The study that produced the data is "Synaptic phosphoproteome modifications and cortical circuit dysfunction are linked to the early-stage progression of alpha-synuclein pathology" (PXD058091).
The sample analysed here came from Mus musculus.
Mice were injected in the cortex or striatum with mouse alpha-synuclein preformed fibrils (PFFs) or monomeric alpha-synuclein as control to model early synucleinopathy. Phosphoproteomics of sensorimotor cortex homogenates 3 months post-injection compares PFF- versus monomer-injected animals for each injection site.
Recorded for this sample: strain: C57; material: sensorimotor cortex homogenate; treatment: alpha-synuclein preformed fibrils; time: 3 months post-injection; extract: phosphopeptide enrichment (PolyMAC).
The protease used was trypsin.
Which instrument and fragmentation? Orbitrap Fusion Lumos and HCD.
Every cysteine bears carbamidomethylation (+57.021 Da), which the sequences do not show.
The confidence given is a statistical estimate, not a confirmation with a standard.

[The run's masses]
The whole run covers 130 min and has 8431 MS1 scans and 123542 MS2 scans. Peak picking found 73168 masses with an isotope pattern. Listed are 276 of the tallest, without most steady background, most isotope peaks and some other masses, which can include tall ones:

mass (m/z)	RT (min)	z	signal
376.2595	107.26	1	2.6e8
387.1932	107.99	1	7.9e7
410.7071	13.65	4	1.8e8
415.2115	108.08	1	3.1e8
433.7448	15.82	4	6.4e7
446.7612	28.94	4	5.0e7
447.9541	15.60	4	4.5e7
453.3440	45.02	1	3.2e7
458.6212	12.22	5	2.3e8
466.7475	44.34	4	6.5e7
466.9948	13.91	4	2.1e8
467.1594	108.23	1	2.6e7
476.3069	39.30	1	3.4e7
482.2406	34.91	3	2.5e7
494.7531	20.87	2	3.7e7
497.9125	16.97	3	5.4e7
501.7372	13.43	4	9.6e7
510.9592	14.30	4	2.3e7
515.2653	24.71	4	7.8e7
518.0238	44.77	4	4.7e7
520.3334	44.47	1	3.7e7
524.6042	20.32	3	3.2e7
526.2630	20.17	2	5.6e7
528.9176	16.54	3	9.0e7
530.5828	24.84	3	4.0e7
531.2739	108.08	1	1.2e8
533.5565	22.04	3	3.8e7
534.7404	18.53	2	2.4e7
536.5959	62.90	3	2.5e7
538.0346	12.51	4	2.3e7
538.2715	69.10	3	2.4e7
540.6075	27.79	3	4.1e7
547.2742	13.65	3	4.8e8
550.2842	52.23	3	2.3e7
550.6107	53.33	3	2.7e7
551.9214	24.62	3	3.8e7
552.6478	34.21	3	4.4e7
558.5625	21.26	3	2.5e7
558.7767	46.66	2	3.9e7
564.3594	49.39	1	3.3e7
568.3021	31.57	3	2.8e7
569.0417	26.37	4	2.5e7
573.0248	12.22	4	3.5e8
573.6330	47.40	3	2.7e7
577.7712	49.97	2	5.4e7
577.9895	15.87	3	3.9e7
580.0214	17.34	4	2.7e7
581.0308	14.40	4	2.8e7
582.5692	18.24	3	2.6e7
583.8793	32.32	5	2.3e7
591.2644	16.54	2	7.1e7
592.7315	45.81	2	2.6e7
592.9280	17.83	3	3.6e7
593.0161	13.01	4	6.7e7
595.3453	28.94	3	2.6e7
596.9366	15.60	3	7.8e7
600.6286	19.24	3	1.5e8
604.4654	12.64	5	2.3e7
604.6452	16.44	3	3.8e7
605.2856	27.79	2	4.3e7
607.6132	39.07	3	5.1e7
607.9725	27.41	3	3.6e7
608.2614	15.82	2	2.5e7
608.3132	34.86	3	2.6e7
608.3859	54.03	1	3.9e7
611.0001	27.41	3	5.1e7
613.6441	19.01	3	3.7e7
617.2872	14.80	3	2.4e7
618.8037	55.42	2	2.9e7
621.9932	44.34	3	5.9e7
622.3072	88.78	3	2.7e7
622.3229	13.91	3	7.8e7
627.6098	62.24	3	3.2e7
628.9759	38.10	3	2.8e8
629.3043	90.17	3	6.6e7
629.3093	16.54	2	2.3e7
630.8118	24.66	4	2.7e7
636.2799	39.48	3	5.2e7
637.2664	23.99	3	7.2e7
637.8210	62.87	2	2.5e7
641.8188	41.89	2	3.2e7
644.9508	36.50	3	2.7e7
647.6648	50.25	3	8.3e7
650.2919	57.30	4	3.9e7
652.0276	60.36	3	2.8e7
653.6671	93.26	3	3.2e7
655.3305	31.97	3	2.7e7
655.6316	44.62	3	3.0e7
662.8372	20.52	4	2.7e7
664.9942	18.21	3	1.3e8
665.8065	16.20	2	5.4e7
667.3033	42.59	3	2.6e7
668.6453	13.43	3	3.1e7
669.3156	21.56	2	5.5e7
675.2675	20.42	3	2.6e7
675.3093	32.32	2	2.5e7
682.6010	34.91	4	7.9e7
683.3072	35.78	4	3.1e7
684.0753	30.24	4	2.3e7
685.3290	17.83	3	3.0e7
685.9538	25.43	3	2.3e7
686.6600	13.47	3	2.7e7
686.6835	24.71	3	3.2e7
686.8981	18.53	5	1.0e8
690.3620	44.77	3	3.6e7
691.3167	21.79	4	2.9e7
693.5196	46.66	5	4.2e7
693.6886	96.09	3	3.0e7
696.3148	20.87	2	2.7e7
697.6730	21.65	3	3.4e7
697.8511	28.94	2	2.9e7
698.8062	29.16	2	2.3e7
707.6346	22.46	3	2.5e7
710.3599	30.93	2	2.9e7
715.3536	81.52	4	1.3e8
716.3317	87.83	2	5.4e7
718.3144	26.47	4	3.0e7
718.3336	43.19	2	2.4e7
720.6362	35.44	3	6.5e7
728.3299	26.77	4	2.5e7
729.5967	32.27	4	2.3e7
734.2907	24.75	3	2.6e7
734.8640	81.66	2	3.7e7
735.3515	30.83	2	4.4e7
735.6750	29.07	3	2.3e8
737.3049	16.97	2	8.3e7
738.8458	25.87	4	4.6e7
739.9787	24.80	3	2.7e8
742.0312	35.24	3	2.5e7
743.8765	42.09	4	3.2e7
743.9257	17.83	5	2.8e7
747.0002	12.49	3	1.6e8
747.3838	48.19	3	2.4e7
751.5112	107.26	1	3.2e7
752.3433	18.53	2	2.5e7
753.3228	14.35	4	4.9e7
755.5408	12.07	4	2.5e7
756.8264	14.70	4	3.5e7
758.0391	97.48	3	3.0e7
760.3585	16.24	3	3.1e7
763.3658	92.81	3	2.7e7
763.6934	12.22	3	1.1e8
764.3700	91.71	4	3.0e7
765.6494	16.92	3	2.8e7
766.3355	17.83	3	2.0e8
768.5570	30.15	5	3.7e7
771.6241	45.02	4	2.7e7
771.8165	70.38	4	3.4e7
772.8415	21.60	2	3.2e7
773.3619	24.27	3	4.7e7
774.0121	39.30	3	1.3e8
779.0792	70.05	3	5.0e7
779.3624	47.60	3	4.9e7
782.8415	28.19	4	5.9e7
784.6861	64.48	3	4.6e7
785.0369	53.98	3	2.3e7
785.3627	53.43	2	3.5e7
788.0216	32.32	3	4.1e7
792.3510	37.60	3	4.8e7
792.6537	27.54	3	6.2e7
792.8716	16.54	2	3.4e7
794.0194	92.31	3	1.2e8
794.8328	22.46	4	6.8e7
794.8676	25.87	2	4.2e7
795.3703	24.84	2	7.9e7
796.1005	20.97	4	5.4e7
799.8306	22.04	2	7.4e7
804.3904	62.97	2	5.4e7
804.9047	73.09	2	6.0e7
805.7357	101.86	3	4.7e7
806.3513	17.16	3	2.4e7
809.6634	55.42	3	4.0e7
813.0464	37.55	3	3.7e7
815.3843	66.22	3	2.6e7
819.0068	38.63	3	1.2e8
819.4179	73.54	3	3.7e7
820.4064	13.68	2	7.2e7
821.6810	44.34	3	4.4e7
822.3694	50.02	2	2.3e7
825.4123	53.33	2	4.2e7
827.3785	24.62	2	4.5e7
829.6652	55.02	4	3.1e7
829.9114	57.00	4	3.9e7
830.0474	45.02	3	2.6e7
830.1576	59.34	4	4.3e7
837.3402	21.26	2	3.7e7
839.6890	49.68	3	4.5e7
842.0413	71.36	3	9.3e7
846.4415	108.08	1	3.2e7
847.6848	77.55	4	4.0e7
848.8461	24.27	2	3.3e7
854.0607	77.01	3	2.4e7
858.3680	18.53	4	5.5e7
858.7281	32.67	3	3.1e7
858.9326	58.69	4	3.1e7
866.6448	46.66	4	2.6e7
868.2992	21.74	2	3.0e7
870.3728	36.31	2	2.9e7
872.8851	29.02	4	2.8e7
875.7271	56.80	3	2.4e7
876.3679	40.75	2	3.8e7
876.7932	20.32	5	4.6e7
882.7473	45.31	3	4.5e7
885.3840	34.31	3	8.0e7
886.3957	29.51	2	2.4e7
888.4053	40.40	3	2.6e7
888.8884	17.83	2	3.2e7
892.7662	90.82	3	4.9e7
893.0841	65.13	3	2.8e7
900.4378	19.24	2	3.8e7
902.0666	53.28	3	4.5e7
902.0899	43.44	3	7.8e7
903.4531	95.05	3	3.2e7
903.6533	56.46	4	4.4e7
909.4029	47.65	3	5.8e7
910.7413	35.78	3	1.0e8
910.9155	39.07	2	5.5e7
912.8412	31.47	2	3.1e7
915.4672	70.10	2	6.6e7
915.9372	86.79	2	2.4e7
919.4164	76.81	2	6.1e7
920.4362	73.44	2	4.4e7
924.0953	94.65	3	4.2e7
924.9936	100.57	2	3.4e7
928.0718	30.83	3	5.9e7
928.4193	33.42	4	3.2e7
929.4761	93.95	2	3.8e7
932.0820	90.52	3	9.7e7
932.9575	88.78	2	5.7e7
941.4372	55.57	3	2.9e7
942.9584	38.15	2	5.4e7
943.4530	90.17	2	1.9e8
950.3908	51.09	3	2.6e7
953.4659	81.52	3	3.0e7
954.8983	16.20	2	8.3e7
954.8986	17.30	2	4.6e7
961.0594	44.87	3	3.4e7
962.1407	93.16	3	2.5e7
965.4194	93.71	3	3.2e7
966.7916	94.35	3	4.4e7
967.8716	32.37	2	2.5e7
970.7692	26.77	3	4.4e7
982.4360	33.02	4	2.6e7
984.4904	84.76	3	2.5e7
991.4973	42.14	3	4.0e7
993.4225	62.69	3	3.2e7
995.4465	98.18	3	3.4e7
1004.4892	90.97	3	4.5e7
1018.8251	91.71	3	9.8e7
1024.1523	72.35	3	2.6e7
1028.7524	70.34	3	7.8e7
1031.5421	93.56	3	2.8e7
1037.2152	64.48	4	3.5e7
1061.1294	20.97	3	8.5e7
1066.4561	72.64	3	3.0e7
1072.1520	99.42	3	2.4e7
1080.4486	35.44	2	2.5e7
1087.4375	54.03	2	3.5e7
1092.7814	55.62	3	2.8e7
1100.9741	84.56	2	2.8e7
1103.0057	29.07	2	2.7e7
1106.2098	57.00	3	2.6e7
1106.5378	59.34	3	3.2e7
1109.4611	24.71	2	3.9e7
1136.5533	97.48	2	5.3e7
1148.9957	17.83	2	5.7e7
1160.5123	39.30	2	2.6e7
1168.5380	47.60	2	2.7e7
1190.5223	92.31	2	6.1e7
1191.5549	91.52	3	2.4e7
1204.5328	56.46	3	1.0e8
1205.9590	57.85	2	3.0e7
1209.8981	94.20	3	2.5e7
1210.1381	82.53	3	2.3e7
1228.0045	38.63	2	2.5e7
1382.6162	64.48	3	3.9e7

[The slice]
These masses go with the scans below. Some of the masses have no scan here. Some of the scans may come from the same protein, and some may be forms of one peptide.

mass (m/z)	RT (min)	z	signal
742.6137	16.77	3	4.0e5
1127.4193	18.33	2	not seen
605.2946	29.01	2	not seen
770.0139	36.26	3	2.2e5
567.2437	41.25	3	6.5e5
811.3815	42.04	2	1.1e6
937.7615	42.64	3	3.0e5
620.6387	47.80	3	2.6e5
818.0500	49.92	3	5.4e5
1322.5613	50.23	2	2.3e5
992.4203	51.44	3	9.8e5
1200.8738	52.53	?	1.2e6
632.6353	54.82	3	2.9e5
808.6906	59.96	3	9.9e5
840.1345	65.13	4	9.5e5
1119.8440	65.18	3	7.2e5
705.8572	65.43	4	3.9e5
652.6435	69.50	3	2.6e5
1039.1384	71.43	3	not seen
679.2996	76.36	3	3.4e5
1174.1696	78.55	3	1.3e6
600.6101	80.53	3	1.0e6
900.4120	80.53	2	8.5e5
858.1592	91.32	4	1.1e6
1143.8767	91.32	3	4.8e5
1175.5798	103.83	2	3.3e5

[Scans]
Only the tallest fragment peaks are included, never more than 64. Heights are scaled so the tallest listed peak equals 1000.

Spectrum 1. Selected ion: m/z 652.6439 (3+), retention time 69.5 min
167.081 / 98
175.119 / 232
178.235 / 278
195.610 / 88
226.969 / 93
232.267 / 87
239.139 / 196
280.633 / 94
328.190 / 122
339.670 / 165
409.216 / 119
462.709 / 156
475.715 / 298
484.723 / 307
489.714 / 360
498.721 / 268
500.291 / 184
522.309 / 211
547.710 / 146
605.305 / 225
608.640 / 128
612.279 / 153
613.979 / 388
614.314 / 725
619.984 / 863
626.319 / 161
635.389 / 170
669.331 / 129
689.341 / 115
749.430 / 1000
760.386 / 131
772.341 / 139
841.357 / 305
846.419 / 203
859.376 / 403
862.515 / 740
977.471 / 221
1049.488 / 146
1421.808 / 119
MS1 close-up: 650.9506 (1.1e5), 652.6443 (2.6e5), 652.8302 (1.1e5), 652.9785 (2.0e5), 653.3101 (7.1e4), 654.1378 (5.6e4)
Assignments: y1 175.119, y3 409.216, y4 522.309, y5 635.389, y6 749.430, y7 862.515, y8^2 500.291, b9^2 547.710, b7-H3PO4 772.341, b8-H3PO4 859.376, b9-H3PO4^2 498.721, b11-H3PO4^2 612.279, p-H3PO4^3 619.984
Ranked matches:
  RDQATS[Phospho]MSHINLLFSR - weak
  RDQAT[Phospho]SMSHINLLFSR - very weak

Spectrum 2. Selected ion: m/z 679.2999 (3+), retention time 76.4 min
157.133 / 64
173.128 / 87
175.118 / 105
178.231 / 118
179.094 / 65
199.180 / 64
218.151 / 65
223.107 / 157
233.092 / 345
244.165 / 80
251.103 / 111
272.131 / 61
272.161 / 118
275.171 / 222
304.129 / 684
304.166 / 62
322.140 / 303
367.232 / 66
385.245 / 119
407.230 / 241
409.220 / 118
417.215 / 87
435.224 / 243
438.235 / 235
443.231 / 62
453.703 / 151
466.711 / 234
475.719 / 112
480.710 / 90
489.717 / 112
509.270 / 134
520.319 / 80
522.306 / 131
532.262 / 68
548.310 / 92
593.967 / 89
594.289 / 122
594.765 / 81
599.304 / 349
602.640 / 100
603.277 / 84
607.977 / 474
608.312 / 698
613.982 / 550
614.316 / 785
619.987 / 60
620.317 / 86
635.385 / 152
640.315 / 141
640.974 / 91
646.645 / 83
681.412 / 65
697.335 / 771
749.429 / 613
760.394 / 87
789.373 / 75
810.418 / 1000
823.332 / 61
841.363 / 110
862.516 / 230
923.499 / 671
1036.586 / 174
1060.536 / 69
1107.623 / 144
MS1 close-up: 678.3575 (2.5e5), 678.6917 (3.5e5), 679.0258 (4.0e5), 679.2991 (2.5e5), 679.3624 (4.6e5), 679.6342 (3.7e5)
Assignments: y1 175.118, y3 409.220, y4 522.306, y5 635.385, y6 749.429, y7 862.516, b2 272.131, y10-H2O^2 640.315, p-H3PO4^3 646.645
Ranked matches:
  RDQAT[Phospho]SMS[Phospho]HINLLFSR - weak
  RDQATS[Phospho]MS[Phospho]HINLLFSR - very weak
  RDQAT[Phospho]S[Phospho]MSHINLLFSR - very weak
Likely interfering peptide: YSALIIGMAYGAK, charge 2, m/z 679.36; its peaks: y2 218.151, b2 251.103, y3 275.171, b3 322.140, b4 435.224, y4 438.235, y5 509.270, b5 548.310, y7 697.335, y8 810.418, y9 923.499, y10 1036.586, y11 1107.623

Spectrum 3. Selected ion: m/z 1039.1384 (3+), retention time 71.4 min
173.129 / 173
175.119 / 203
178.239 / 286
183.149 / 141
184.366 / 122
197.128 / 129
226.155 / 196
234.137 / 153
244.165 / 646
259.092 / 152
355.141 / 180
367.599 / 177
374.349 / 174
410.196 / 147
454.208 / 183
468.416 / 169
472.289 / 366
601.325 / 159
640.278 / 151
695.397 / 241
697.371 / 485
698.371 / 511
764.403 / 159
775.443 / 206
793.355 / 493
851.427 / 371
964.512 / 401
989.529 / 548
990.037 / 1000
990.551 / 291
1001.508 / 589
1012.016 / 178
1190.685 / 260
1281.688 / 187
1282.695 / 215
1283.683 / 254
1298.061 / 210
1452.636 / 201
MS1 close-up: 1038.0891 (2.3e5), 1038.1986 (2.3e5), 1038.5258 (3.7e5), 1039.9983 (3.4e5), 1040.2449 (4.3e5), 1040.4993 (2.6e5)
Assignments: y1 175.119, y4 472.289, y5 601.325, y6 764.403, y7 851.427, y8 964.512, y10 1190.685, y17^2 1001.508
Ranked matches:
  EQS[Phospho]EQETSDPERGQEDLILSYEPVTR - weak
  EQSEQETS[Phospho]DPERGQEDLILSYEPVTR - very weak
  EQSEQET[Phospho]SDPERGQEDLILSYEPVTR - very weak

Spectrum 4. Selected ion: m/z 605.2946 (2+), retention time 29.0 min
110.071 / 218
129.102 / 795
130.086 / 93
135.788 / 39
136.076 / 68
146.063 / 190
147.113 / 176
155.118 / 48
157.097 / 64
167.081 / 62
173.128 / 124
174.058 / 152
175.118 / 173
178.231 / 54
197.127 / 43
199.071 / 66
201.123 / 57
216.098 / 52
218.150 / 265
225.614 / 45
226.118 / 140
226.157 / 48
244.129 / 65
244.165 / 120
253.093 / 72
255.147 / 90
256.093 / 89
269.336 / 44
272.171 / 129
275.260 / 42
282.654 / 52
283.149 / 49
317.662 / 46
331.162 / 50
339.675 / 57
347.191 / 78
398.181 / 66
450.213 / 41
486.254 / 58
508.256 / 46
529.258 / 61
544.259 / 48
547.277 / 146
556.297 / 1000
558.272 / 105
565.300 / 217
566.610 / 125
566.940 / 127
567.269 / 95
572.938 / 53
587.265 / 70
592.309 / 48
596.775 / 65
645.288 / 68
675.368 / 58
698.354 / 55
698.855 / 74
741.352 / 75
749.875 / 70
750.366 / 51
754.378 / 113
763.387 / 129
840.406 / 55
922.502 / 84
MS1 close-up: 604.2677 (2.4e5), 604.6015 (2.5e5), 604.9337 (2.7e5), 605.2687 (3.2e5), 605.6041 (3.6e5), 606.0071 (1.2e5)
Assignments: -
Ranked matches: no peptide assigned

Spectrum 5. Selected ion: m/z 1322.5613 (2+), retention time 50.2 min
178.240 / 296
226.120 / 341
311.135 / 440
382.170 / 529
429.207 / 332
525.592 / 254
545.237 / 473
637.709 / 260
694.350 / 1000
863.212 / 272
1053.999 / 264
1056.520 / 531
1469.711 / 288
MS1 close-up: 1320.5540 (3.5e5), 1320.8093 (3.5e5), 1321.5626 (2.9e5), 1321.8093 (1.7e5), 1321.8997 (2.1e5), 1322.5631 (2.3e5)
Assignments: y4 429.207, y7 694.350, y10 1056.520, y14 1469.711, b3 311.135, b4 382.170, b5 545.237, PQ internal 226.120
Ranked matches:
  [Gln->pyro-Glu]-QQAAYYAQTS[Phospho]PQGMPQHPPAPQGQ - moderate
  [Gln->pyro-Glu]-QQAAYYAQT[Phospho]SPQGMPQHPPAPQGQ - very weak
  [Gln->pyro-Glu]-QQAAYY[Phospho]AQTSPQGMPQHPPAPQGQ - very weak

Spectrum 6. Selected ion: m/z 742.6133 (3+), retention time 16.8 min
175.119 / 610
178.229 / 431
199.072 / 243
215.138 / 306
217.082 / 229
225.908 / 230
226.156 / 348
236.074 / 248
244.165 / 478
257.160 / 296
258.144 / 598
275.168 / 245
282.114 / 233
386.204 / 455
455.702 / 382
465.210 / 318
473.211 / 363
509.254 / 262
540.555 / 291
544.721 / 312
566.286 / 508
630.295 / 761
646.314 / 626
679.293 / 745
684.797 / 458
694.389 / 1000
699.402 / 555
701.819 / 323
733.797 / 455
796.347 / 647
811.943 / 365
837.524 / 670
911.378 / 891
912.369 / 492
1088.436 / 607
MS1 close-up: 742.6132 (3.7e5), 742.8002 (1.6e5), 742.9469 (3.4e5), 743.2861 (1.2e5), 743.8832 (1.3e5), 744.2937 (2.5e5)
Assignments: y2 275.168, y4 566.286, y6 796.347, y7 911.378, b6 646.314, y2-H2O 257.160, y2-NH3 258.144, y3-NH3 386.204, b10-H3PO4 1088.436, b10-H3PO4^2 544.721
Ranked matches:
  KSLDSDES[Phospho]EDEDDDYQQK - weak
  KS[Phospho]LDSDESEDEDDDYQQK - very weak
  KSLDS[Phospho]DESEDEDDDYQQK - very weak

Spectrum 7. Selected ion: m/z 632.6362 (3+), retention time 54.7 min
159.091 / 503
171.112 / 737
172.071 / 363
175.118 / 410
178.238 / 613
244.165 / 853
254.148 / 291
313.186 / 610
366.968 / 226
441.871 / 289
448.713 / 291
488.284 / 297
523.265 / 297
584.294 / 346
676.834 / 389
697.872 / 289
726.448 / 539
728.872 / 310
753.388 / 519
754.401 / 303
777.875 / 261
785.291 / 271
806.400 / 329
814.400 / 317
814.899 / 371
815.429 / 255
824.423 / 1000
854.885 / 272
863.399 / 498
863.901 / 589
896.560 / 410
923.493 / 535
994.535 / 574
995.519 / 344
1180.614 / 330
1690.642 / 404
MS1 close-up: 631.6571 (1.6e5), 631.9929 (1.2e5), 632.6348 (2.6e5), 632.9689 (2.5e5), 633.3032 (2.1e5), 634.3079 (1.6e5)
Assignments: y2 244.165, y6 753.388, y7 824.423, y8 923.493, y9 994.535, y10 1180.614, y12^2 676.834, y14^2 777.875, y16^2 863.399, b2 171.112, y3-H3PO4 313.186, y7-H3PO4 726.448, y9-H3PO4 896.560, y14-H3PO4^2 728.872, y16-H3PO4^2 814.400, y16-NH3^2 854.885, GN internal 172.071, imm. W 159.091, y16-H3PO4^2 isotope 814.899, y16^2 isotope 863.901
Ranked matches:
  AVGNSDGDWAVATLKS[Phospho]PK - very strong

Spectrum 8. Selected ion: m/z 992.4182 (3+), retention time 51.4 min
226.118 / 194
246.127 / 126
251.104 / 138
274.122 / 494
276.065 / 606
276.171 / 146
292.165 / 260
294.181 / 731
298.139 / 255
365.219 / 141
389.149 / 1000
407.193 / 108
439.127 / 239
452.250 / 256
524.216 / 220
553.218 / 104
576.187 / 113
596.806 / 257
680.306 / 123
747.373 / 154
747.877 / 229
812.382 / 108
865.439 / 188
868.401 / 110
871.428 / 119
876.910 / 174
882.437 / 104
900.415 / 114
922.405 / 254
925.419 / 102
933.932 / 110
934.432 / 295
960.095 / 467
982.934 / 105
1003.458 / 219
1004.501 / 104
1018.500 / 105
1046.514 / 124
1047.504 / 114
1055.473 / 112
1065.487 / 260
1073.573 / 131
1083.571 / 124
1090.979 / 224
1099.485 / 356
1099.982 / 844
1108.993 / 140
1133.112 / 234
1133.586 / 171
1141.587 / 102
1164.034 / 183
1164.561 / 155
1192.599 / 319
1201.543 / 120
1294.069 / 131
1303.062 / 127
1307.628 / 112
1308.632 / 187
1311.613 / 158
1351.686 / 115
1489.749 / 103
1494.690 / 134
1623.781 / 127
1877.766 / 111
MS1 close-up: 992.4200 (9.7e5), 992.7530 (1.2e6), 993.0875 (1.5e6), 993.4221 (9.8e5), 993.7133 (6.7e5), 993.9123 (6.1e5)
Assignments: y2 294.181, y3 365.219, y4 452.250, y9 865.439, y12 1192.599, y12^2 596.806, y13 1307.628, y15^2 747.373, y18^2 933.932, b2 274.122, b3 389.149, b5 680.306, y2-H2O 276.171, y18-NH3^2 925.419, y19-NH3^2 982.934, y21-H3PO4^2 1099.485, a2 246.127, DYK internal 407.193, CDY internal 439.127, y15^2 isotope 747.877, y21-H3PO4^2 isotope 1099.982
Ranked matches:
  ICDYKS[Phospho]FDDEESVDGNRPSSAASAFK - strong

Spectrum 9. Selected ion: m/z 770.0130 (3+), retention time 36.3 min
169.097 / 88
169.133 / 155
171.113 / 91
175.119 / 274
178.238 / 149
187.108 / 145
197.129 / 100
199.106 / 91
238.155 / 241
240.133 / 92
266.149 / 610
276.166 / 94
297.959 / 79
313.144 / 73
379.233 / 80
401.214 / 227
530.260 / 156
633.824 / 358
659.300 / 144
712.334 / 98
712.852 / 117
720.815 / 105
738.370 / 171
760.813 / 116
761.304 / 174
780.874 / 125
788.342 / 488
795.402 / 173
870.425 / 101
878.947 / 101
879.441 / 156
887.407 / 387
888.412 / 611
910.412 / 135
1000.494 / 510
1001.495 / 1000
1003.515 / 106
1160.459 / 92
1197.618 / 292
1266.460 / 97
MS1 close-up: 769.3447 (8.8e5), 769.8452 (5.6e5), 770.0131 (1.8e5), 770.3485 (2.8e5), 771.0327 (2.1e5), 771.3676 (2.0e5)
Assignments: y1 175.119, y7 795.402, y8 910.412, y14^2 712.334, y15^2 780.874, y17^2 878.947, b2 199.106, y17-NH3^2 870.425, a2 171.113, y17^2 isotope 879.441
Ranked matches:
  TPEGS[Phospho]PVHGSGPSKDSFGELSR - moderate
  T[Phospho]PEGSPVHGSGPSKDSFGELSR - very weak

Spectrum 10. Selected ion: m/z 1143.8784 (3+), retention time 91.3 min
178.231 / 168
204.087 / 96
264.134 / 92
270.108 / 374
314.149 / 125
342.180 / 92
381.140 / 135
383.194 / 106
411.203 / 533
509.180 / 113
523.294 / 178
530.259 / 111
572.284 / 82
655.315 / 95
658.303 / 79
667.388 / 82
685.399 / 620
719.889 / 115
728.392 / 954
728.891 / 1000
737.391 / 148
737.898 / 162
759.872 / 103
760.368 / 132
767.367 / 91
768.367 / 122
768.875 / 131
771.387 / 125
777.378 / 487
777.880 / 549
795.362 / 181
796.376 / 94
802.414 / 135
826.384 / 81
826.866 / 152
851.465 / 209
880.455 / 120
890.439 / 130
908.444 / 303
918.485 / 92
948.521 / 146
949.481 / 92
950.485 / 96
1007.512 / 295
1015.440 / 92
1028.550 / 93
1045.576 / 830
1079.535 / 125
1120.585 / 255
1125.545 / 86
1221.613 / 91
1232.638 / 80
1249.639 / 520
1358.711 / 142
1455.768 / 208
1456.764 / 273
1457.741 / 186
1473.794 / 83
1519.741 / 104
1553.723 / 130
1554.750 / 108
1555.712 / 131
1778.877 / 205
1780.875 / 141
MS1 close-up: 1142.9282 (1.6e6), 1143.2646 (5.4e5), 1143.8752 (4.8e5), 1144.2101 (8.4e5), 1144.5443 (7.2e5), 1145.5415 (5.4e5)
Assignments: y6 685.399, y10^2 572.284, b6 658.303, b7 795.362, b8 908.444, b9 1007.512, b11 1249.639, b14^2 759.872, b16 1778.877, y6-H2O 667.388, y8-H3PO4 851.465, y9-H3PO4 948.521, y10-H3PO4 1045.576, y10-H2O 1125.545, y10-H3PO4^2 523.294, y14-H3PO4^2 777.378, b8-H2O 890.439, a7 767.367, a8 880.455, PGD internal 270.108, FPP internal 342.180, PGDL internal 383.194, PPFS[Phospho] internal 509.180, PGDLF internal 530.259, b14^2 isotope 760.368, y14-H3PO4^2 isotope 777.880
Ranked matches:
  GIKDDEHIVLEPGDLFPPFS[Phospho]PPPS[Phospho]PRGEVK - strong

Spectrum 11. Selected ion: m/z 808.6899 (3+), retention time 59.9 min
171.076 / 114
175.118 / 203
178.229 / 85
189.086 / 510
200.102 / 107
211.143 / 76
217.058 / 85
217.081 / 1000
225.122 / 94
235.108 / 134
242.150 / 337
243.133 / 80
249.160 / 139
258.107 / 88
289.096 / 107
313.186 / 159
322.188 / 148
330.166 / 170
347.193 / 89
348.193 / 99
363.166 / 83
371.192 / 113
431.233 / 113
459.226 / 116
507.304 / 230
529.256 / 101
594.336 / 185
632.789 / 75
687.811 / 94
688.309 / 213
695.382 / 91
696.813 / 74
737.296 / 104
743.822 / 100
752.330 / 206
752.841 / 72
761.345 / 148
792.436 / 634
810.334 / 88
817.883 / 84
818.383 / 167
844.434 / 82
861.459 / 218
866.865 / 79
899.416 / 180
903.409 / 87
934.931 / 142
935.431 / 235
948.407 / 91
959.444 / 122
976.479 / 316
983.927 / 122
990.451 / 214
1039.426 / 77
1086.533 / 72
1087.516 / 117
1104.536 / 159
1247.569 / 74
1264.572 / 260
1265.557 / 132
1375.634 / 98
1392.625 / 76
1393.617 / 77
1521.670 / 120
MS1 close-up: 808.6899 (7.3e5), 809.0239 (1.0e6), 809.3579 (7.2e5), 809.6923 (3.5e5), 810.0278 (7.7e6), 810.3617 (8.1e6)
Assignments: y1 175.118, y2 322.188, y4 507.304, y5 594.336, y6 695.382, y6^2 348.193, y7 792.436, y8 959.444, y13^2 810.334, y14^2 866.865, y15^2 948.407, y16^2 983.927, b2 217.081, b3 330.166, b5 529.256, y8-H3PO4 861.459, y8-H3PO4^2 431.233, y9-H3PO4 976.479, y10-H3PO4 1104.536, y11-H3PO4 1264.572, y11-H3PO4^2 632.789, y12-H3PO4 1392.625, y12-H3PO4^2 696.813, y12-NH3^2 737.296, y13-H3PO4 1521.670, y13-H3PO4^2 761.345, y14-H3PO4^2 817.883, y15-H3PO4^2 899.416, y16-H3PO4^2 934.931, y17-NH3^2 1039.426, a2 189.086, QA internal 200.102, EL-H2O internal 225.122, AY internal 235.108, LQ internal 242.150, EL internal 243.133, EQ internal 258.107, QC internal 289.096, LQA internal 313.186, QAY internal 363.166, ELQ internal 371.192, y16-H3PO4^2 isotope 935.431, y12-H3PO4 isotope 1393.617
Ranked matches:
  SELQAYIEQCQDS[Phospho]PTSGKFR - very strong

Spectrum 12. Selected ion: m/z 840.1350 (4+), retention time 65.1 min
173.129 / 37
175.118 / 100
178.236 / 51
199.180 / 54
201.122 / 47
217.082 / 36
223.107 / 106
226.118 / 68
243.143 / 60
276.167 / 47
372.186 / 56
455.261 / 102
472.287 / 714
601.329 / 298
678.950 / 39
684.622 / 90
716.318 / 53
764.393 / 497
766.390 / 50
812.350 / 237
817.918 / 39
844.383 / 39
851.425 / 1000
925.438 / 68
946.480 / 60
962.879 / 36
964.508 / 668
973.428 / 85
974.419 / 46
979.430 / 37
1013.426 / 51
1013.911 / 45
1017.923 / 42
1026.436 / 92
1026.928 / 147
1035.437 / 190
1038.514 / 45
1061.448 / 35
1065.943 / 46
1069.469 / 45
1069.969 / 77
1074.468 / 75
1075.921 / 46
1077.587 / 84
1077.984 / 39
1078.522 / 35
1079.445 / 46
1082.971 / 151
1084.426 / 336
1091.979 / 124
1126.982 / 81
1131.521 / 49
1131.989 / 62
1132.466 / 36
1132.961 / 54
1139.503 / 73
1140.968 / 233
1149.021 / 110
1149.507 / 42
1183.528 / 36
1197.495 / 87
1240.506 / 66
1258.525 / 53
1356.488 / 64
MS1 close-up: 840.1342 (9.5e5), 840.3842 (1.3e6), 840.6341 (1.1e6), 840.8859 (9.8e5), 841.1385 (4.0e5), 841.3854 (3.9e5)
Assignments: y1 175.118, y2 276.167, y4 472.287, y5 601.329, y6 764.393, y7 851.425, y8 964.508, y9 1077.587, b2 243.143, b3 372.186, b6 716.318, b7 844.383, b8 973.428, b9 1074.468, b11 1356.488, b17^2 1026.928, b18^2 1084.426, b19^2 1140.968, b20^2 1197.495, y4-NH3 455.261, b2-NH3 226.118, b11-H3PO4 1258.525, b18-H3PO4^2 1035.437, b18-NH3^2 1075.921, b19-H3PO4^2 1091.979, b19-NH3^2 1132.466, LS-CO internal 173.129, LS internal 201.122, SE internal 217.082, b19-NH3^2 isotope 1132.961
Ranked matches:
  NKEQSEQETS[Phospho]DPERGQEDLILSYEPVTR - strong
  NKEQSEQET[Phospho]SDPERGQEDLILSYEPVTR - very weak

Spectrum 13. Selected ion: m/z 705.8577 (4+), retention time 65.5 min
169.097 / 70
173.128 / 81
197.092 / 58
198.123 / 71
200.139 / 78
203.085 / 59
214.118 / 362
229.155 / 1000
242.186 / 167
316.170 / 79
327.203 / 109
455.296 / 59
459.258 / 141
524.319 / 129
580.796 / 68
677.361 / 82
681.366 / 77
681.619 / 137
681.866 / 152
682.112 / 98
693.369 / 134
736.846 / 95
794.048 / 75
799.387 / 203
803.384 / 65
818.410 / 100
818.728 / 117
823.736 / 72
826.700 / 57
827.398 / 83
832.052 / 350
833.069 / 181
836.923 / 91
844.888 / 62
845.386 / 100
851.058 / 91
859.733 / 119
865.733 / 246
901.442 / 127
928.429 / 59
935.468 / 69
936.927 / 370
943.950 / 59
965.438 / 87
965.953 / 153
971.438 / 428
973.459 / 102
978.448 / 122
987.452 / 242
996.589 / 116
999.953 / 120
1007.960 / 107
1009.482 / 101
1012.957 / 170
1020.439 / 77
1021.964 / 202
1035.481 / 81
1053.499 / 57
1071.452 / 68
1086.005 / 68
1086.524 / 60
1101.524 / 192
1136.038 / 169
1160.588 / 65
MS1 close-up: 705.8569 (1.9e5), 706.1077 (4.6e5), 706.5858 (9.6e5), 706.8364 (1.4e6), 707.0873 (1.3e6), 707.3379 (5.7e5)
Assignments: y5 459.258, y7 693.369, y9 935.468, y11 1160.588, y11^2 580.796, p-H3PO4^4 681.366, p-H3PO4^4 isotope 681.619, p-H3PO4^4 2nd isotope 681.866, p-H3PO4^4 3rd isotope 682.112
Ranked matches:
  S[Phospho]ISKDSLASNIIHLTPQNQPHPSAGK - very weak
  SISKDSLASNIIHLT[Phospho]PQNQPHPSAGK - very weak
  SISKDS[Phospho]LASNIIHLTPQNQPHPSAGK - very weak
  SISKDSLAS[Phospho]NIIHLTPQNQPHPSAGK - very weak

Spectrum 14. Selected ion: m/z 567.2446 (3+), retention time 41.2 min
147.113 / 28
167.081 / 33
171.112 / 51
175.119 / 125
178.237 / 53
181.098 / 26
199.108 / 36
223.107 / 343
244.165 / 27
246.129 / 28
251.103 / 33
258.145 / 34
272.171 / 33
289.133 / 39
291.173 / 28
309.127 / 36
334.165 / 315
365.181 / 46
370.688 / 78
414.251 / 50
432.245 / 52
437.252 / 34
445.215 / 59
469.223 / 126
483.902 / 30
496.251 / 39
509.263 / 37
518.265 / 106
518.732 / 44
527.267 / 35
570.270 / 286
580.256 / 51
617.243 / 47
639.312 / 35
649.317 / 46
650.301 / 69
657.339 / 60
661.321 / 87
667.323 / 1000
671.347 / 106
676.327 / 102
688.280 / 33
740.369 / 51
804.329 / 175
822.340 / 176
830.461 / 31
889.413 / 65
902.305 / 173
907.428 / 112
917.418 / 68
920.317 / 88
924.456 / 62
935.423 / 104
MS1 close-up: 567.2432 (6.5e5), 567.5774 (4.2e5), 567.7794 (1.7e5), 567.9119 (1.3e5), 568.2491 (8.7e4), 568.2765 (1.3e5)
Assignments: y1 175.119, y3 469.223, y4 570.270, y5 667.323, y5^2 334.165, y8 924.456, b2 251.103, b8 920.317, y2-NH3 289.133, y5-H2O 649.317, y5-NH3 650.301, y8-NH3 907.428, y12-H3PO4^2 676.327, b8-H3PO4 822.340, b8-H2O 902.305, b9-H3PO4 935.423, a2 223.107, PT-CO internal 171.112, PT-H2O internal 181.098, PT internal 199.108, GSI internal 258.145
Ranked matches:
  SYS[Phospho]SRN[Deamidated]GSIPTYMR - strong

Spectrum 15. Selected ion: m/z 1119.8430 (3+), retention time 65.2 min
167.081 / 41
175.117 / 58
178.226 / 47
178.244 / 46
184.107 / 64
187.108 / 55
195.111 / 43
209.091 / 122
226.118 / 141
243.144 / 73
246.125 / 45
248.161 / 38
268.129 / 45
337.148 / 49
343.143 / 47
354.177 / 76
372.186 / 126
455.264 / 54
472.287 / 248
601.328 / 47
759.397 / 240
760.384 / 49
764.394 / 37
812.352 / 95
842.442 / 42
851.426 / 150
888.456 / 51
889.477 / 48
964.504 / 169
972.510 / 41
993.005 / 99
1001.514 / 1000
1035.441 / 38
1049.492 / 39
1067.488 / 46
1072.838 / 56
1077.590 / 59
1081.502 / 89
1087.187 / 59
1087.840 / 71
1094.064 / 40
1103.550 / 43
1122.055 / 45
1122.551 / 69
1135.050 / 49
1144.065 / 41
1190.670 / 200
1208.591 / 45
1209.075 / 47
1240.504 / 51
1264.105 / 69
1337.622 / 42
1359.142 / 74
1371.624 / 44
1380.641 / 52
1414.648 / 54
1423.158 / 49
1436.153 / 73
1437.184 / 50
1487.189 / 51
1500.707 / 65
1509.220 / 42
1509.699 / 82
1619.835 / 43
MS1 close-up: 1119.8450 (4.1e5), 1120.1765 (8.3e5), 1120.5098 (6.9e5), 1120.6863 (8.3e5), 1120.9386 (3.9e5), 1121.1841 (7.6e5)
The same neutral mass as scan 12, in a different charge state and at about the same time. Recurring here: scan 12's b3, y1, y4, y5, y6, y7, y8 and y9.
Assignments: y1 175.117, y4 472.287, y5 601.328, y6 764.394, y7 851.426, y8 964.504, y9 1077.590, y10 1190.670, y14 1619.835, y15^2 888.456, y17^2 1001.514, b2 243.144, b3 372.186, y4-NH3 455.264, y17-NH3^2 993.005, y20-H3PO4^2 1144.065, y21-H3PO4^2 1208.591, y24-H3PO4^2 1380.641, b2-NH3 226.118, b3-H2O 354.177, b18-H3PO4^2 1035.441, p-H3PO4^3 1087.187
Ranked matches:
  NKEQSEQETS[Phospho]DPERGQEDLILSYEPVTR - weak
  NKEQSEQET[Phospho]SDPERGQEDLILSYEPVTR - weak

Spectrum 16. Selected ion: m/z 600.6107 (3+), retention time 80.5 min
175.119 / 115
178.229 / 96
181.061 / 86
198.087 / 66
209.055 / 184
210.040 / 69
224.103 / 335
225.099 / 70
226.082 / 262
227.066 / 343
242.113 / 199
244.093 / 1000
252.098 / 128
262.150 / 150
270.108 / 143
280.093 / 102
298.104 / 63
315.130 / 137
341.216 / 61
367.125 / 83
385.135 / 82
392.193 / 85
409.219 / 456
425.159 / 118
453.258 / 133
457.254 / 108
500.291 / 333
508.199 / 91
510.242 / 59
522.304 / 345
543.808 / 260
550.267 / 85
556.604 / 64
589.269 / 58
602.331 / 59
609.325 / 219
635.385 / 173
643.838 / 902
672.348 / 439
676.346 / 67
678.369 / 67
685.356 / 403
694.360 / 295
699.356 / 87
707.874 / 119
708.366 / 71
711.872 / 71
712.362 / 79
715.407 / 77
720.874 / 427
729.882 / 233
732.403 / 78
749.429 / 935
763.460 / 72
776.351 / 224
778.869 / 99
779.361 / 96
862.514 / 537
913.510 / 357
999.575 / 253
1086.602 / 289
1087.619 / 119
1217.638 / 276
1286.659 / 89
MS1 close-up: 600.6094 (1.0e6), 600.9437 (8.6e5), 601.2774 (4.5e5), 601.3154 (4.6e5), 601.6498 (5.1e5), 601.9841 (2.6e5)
Assignments: y1 175.119, y2 262.150, y3 409.219, y4 522.304, y5 635.385, y6 749.429, y7 862.514, y8 999.575, y8^2 500.291, y9 1086.602, y9^2 543.808, y10 1217.638, y10^2 609.325, y13^2 778.869, b2 244.093, b3 315.130, y3-NH3 392.193, y6-NH3 732.403, y11-H3PO4 1286.659, y11-H3PO4^2 643.838, y12-H3PO4^2 694.360, y13-H3PO4^2 729.882, b2-H2O 226.082, b2-NH3 227.066, b3-NH3 298.104, SH internal 225.099, INL internal 341.216
Ranked matches:
  DQATS[Phospho]MSHINLLFSR - very strong

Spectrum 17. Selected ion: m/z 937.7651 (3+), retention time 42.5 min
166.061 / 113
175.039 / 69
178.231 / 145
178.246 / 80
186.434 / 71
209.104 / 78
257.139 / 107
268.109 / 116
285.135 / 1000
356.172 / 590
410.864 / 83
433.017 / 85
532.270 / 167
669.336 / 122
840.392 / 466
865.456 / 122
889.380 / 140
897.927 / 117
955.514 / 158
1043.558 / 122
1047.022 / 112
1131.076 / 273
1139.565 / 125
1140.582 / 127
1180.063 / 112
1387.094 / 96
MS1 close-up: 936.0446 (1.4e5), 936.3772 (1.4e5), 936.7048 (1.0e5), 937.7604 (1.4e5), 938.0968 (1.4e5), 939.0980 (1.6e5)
Assignments: y6 532.270, y7 669.336, y9 865.456, b2 285.135, b3 356.172, y17-NH3^2 889.380, a2 257.139, HA internal 209.104
Ranked matches:
  FHAPALGPEPAART[Phospho]PEGS[Phospho]PVHGSGPSK - weak

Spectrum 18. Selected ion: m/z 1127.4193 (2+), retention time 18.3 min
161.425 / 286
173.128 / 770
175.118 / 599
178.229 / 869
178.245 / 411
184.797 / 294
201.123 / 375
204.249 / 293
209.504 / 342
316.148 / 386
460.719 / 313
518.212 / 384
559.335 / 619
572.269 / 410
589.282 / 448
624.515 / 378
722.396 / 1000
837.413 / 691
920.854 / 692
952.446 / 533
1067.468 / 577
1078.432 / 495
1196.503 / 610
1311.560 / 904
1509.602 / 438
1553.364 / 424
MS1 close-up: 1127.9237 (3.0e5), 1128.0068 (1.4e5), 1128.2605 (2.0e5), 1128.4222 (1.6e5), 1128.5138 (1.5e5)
Assignments: y1 175.118, y4 559.335, y5 722.396, y6 837.413, y7 952.446, y8 1067.468, y9 1196.503, y10 1311.560, b2 201.123, b3 316.148, b5 518.212, y12-H3PO4 1509.602, y15-H3PO4^2 920.854, a2 173.128, p-H3PO4^2 1078.432
Ranked matches:
  SLDSDES[Phospho]EDEDDDYQQKR - strong

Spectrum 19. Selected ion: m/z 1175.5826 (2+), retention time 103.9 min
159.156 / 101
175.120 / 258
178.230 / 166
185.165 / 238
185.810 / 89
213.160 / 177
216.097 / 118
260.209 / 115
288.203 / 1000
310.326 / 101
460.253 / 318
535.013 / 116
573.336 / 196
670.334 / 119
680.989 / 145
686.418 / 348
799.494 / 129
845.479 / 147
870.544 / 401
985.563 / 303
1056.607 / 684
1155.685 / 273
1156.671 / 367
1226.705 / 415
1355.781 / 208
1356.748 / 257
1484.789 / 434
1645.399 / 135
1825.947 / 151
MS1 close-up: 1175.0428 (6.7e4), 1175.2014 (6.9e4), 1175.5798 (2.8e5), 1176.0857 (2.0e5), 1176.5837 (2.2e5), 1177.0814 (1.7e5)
Assignments: y1 175.120, y2 288.203, y4 460.253, y5 573.336, y6 686.418, y7 799.494, y8 870.544, y9 985.563, y10 1056.607, y11 1155.685, y12 1226.705, y14 1484.789, b2 213.160, a2 185.165, NT internal 216.097
Ranked matches:
  VLNTGS[Phospho]DVEEAVADALLLGDIR - moderate
  VLNT[Phospho]GSDVEEAVADALLLGDIR - very weak

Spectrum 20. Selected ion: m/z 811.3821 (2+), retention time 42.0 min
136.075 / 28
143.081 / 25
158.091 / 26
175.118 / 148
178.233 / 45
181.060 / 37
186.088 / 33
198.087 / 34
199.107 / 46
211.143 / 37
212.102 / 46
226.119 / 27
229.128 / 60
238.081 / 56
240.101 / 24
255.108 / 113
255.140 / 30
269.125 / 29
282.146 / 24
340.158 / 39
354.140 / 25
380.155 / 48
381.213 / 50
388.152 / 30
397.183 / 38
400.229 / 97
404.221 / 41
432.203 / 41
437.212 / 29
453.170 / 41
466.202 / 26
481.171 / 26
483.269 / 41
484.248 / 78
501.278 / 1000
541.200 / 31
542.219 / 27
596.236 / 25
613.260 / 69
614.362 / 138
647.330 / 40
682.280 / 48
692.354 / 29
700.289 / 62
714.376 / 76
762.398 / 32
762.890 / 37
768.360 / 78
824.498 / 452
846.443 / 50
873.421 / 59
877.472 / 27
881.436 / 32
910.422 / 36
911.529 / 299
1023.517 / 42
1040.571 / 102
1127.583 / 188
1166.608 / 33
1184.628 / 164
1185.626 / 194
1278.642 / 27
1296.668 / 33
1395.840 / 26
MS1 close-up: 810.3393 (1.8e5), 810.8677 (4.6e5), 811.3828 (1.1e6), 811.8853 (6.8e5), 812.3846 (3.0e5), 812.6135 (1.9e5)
Assignments: y1 175.118, y3 404.221, y4 501.278, y5 614.362, y7 824.498, y8 911.529, y9 1040.571, y11 1184.628, b2 143.081, y1-NH3 158.091, y4-H2O 483.269, y4-NH3 484.248, y11-H2O 1166.608, b3-H3PO4 212.102, b4-H3PO4 340.158, b5-H3PO4 397.183, b7-H3PO4 613.260, b8-H3PO4 700.289, b10-H3PO4 910.422, b11-H3PO4 1023.517, p-H3PO4^2 762.398, QG internal 186.088, PT internal 199.107, PL internal 211.143, y11 isotope 1185.626
Ranked matches:
  AAS[Phospho]QGSESPLLPTQR - very strong

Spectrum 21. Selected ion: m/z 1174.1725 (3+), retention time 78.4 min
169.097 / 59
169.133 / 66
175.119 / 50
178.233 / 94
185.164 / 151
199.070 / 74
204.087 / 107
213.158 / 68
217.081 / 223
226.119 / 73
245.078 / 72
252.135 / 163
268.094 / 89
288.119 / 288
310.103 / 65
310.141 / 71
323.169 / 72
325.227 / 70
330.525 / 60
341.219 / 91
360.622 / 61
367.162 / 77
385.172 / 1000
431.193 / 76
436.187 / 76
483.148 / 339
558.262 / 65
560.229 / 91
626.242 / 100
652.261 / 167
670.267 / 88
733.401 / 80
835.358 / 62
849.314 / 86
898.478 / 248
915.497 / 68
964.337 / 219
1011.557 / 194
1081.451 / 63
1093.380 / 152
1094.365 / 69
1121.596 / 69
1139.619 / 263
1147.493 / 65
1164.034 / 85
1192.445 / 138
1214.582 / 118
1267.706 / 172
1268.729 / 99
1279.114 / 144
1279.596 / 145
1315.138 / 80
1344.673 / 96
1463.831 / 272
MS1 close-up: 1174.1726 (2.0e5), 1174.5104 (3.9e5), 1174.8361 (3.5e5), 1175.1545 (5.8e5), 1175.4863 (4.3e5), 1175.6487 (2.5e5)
Assignments: y4 483.148, b2 213.158, b3 341.219, b8 898.478, b9 1011.557, b10 1139.619, b11 1267.706, b13 1463.831, y2-H3PO4 217.081, y3-H3PO4 288.119, y4-H3PO4 385.172, b7-H2O 733.401, b10-H2O 1121.596, a2 185.164, PA internal 169.097, ED internal 245.078, PGFE internal 431.193
Ranked matches:
  VIQATTHFLQKPVPGFEECEDEVT[Phospho]SDPAT[Phospho]D - weak
  VIQATTHFLQKPVPGFEECEDEVTS[Phospho]DPAT[Phospho]D - weak

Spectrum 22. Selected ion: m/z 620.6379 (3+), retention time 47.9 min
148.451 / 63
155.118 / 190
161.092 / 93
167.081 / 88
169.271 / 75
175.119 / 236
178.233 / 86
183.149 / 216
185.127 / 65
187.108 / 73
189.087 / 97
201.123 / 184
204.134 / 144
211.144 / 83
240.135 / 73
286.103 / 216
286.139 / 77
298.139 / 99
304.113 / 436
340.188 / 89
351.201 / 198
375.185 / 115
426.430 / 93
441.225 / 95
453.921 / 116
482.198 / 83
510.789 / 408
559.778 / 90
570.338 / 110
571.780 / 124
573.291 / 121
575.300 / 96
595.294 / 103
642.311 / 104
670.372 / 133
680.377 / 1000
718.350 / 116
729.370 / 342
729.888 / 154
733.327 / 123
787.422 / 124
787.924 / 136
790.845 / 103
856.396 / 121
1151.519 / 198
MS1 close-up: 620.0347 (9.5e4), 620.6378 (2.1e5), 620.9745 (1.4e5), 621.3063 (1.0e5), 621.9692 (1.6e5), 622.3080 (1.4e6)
Assignments: y1 175.119, y5 670.372, y9^2 559.778, y12^2 729.370, b2 189.087, b3 304.113, y9-H3PO4^2 510.789, y12-H3PO4^2 680.377, y14-H3PO4^2 787.422, b3-H2O 286.103, a2 161.092, PL-CO internal 183.149, LA internal 185.127, PL internal 211.144, PLE internal 340.188, y14-H3PO4^2 isotope 787.924
Ranked matches:
  TSDVPLEPLAS[Phospho]PNQRR - strong

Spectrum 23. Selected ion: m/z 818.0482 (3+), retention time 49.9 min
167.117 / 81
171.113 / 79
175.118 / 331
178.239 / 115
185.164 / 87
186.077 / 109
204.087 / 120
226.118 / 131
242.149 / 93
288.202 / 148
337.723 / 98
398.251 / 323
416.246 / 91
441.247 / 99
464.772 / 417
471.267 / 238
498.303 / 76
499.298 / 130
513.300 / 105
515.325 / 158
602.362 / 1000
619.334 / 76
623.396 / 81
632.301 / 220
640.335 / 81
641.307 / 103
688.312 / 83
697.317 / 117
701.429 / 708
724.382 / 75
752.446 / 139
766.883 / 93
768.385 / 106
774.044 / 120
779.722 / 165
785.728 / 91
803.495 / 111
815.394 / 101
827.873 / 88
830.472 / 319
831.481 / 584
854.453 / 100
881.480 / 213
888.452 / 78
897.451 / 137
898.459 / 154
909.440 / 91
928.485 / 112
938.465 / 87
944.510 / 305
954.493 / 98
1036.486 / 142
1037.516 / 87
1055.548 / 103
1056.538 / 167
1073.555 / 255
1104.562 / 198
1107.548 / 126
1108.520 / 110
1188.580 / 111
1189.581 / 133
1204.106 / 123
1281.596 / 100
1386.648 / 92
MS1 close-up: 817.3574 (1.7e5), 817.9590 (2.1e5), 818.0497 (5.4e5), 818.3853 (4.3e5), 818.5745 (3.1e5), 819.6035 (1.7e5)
Assignments: y1 175.118, y2 288.202, y4 515.325, y5 602.362, y6 701.429, y7 830.472, y8 944.510, y9 1073.555, y10 1188.580, b2 242.149, b3 398.251, b5 623.396, b6 752.446, b7 881.480, b7^2 441.247, y4-NH3 498.303, y9-H2O 1055.548, y9-NH3 1056.538, y12-H3PO4 1386.648, b11-H3PO4 1281.596, b11-H3PO4^2 641.307, y10 isotope 1189.581
Ranked matches:
  LQRPKEESS[Phospho]EDENEVSNILR - moderate
  LQRPKEES[Phospho]SEDENEVSNILR - very weak

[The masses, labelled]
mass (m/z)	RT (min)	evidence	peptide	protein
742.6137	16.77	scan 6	KSLDSDES[Phospho]EDEDDDYQQK (site uncertain)	Pdap1
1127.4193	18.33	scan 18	SLDSDES[Phospho]EDEDDDYQQKR	Pdap1
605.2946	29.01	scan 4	unknown	-
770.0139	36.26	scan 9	TPEGS[Phospho]PVHGSGPSKDSFGELSR (site uncertain)	Apc2
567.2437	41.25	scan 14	SYS[Phospho]SRN[Deamidated]GSIPTYMR	Clasp2
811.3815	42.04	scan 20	AAS[Phospho]QGSESPLLPTQR	Sh3pxd2a
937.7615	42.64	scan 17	FHAPALGPEPAART[Phospho]PEGS[Phospho]PVHGSGPSK (uncertain)	Apc2, if the peptide is right
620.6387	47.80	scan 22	TSDVPLEPLAS[Phospho]PNQRR	Fam171a1
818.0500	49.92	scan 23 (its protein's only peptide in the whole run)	LQRPKEESS[Phospho]EDENEVSNILR (site uncertain)	Otud4 (rests on one peptide)
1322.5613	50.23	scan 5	[Gln->pyro-Glu]-QQAAYYAQTS[Phospho]PQGMPQHPPAPQGQ (site uncertain)	Fubp1
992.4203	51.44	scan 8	ICDYKS[Phospho]FDDEESVDGNRPSSAASAFK	Clasp2
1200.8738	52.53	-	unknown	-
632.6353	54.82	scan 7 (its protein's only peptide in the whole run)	AVGNSDGDWAVATLKS[Phospho]PK	Shisa9 (rests on one peptide)
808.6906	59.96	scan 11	SELQAYIEQCQDS[Phospho]PTSGKFR	Mcoln1
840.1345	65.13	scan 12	NKEQSEQETS[Phospho]DPERGQEDLILSYEPVTR (site uncertain)	Dlg2
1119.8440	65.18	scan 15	NKEQSEQETS[Phospho]DPERGQEDLILSYEPVTR (site uncertain)	Dlg2
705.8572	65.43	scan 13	S[Phospho]ISKDSLASNIIHLTPQNQPHPSAGK (only a guess)	Camsap1, if the peptide is right
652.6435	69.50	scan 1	RDQATS[Phospho]MSHINLLFSR (site uncertain)	Fam171a1
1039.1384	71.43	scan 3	EQS[Phospho]EQETSDPERGQEDLILSYEPVTR (site uncertain)	Dlg2
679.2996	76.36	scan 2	RDQAT[Phospho]SMS[Phospho]HINLLFSR (site uncertain)	Fam171a1
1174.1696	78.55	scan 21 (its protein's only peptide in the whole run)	VIQATTHFLQKPVPGFEECEDEVT[Phospho]SDPAT[Phospho]D (site uncertain)	Fntb (rests on one peptide)
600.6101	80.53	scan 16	DQATS[Phospho]MSHINLLFSR	Fam171a1
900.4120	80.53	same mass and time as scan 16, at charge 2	DQATS[Phospho]MSHINLLFSR	Fam171a1
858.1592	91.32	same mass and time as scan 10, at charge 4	GIKDDEHIVLEPGDLFPPFS[Phospho]PPPS[Phospho]PRGEVK	Tmem94
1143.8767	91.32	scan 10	GIKDDEHIVLEPGDLFPPFS[Phospho]PPPS[Phospho]PRGEVK	Tmem94
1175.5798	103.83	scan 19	VLNTGS[Phospho]DVEEAVADALLLGDIR (site uncertain)	Clasp2

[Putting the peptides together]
- Scans 1, 2, 16 and 22: 3 peptides of Family with sequence similarity 171, member A1 (Fam171a1, A2ATK9). These scans cover residues 353-368 and 839-854 of its 892 residues.
- Scans 3, 12 and 15: 2 peptides of Discs large MAGUK scaffold protein 2 (Dlg2, E9Q2L2). These scans cover residues 647-674 of its 870 residues.
- Scans 6 and 18: 2 peptides of 28 kDa heat- and acid-stable phosphoprotein (Pdap1, Q3UHX2). These scans cover residues 56-74 of its 181 residues.
- Scans 8, 14 and 19: 3 peptides of CLIP-associating protein 2 (Clasp2, Q8BRT1). These scans cover residues 9-34, 576-597 and 630-643 of its 1286 residues.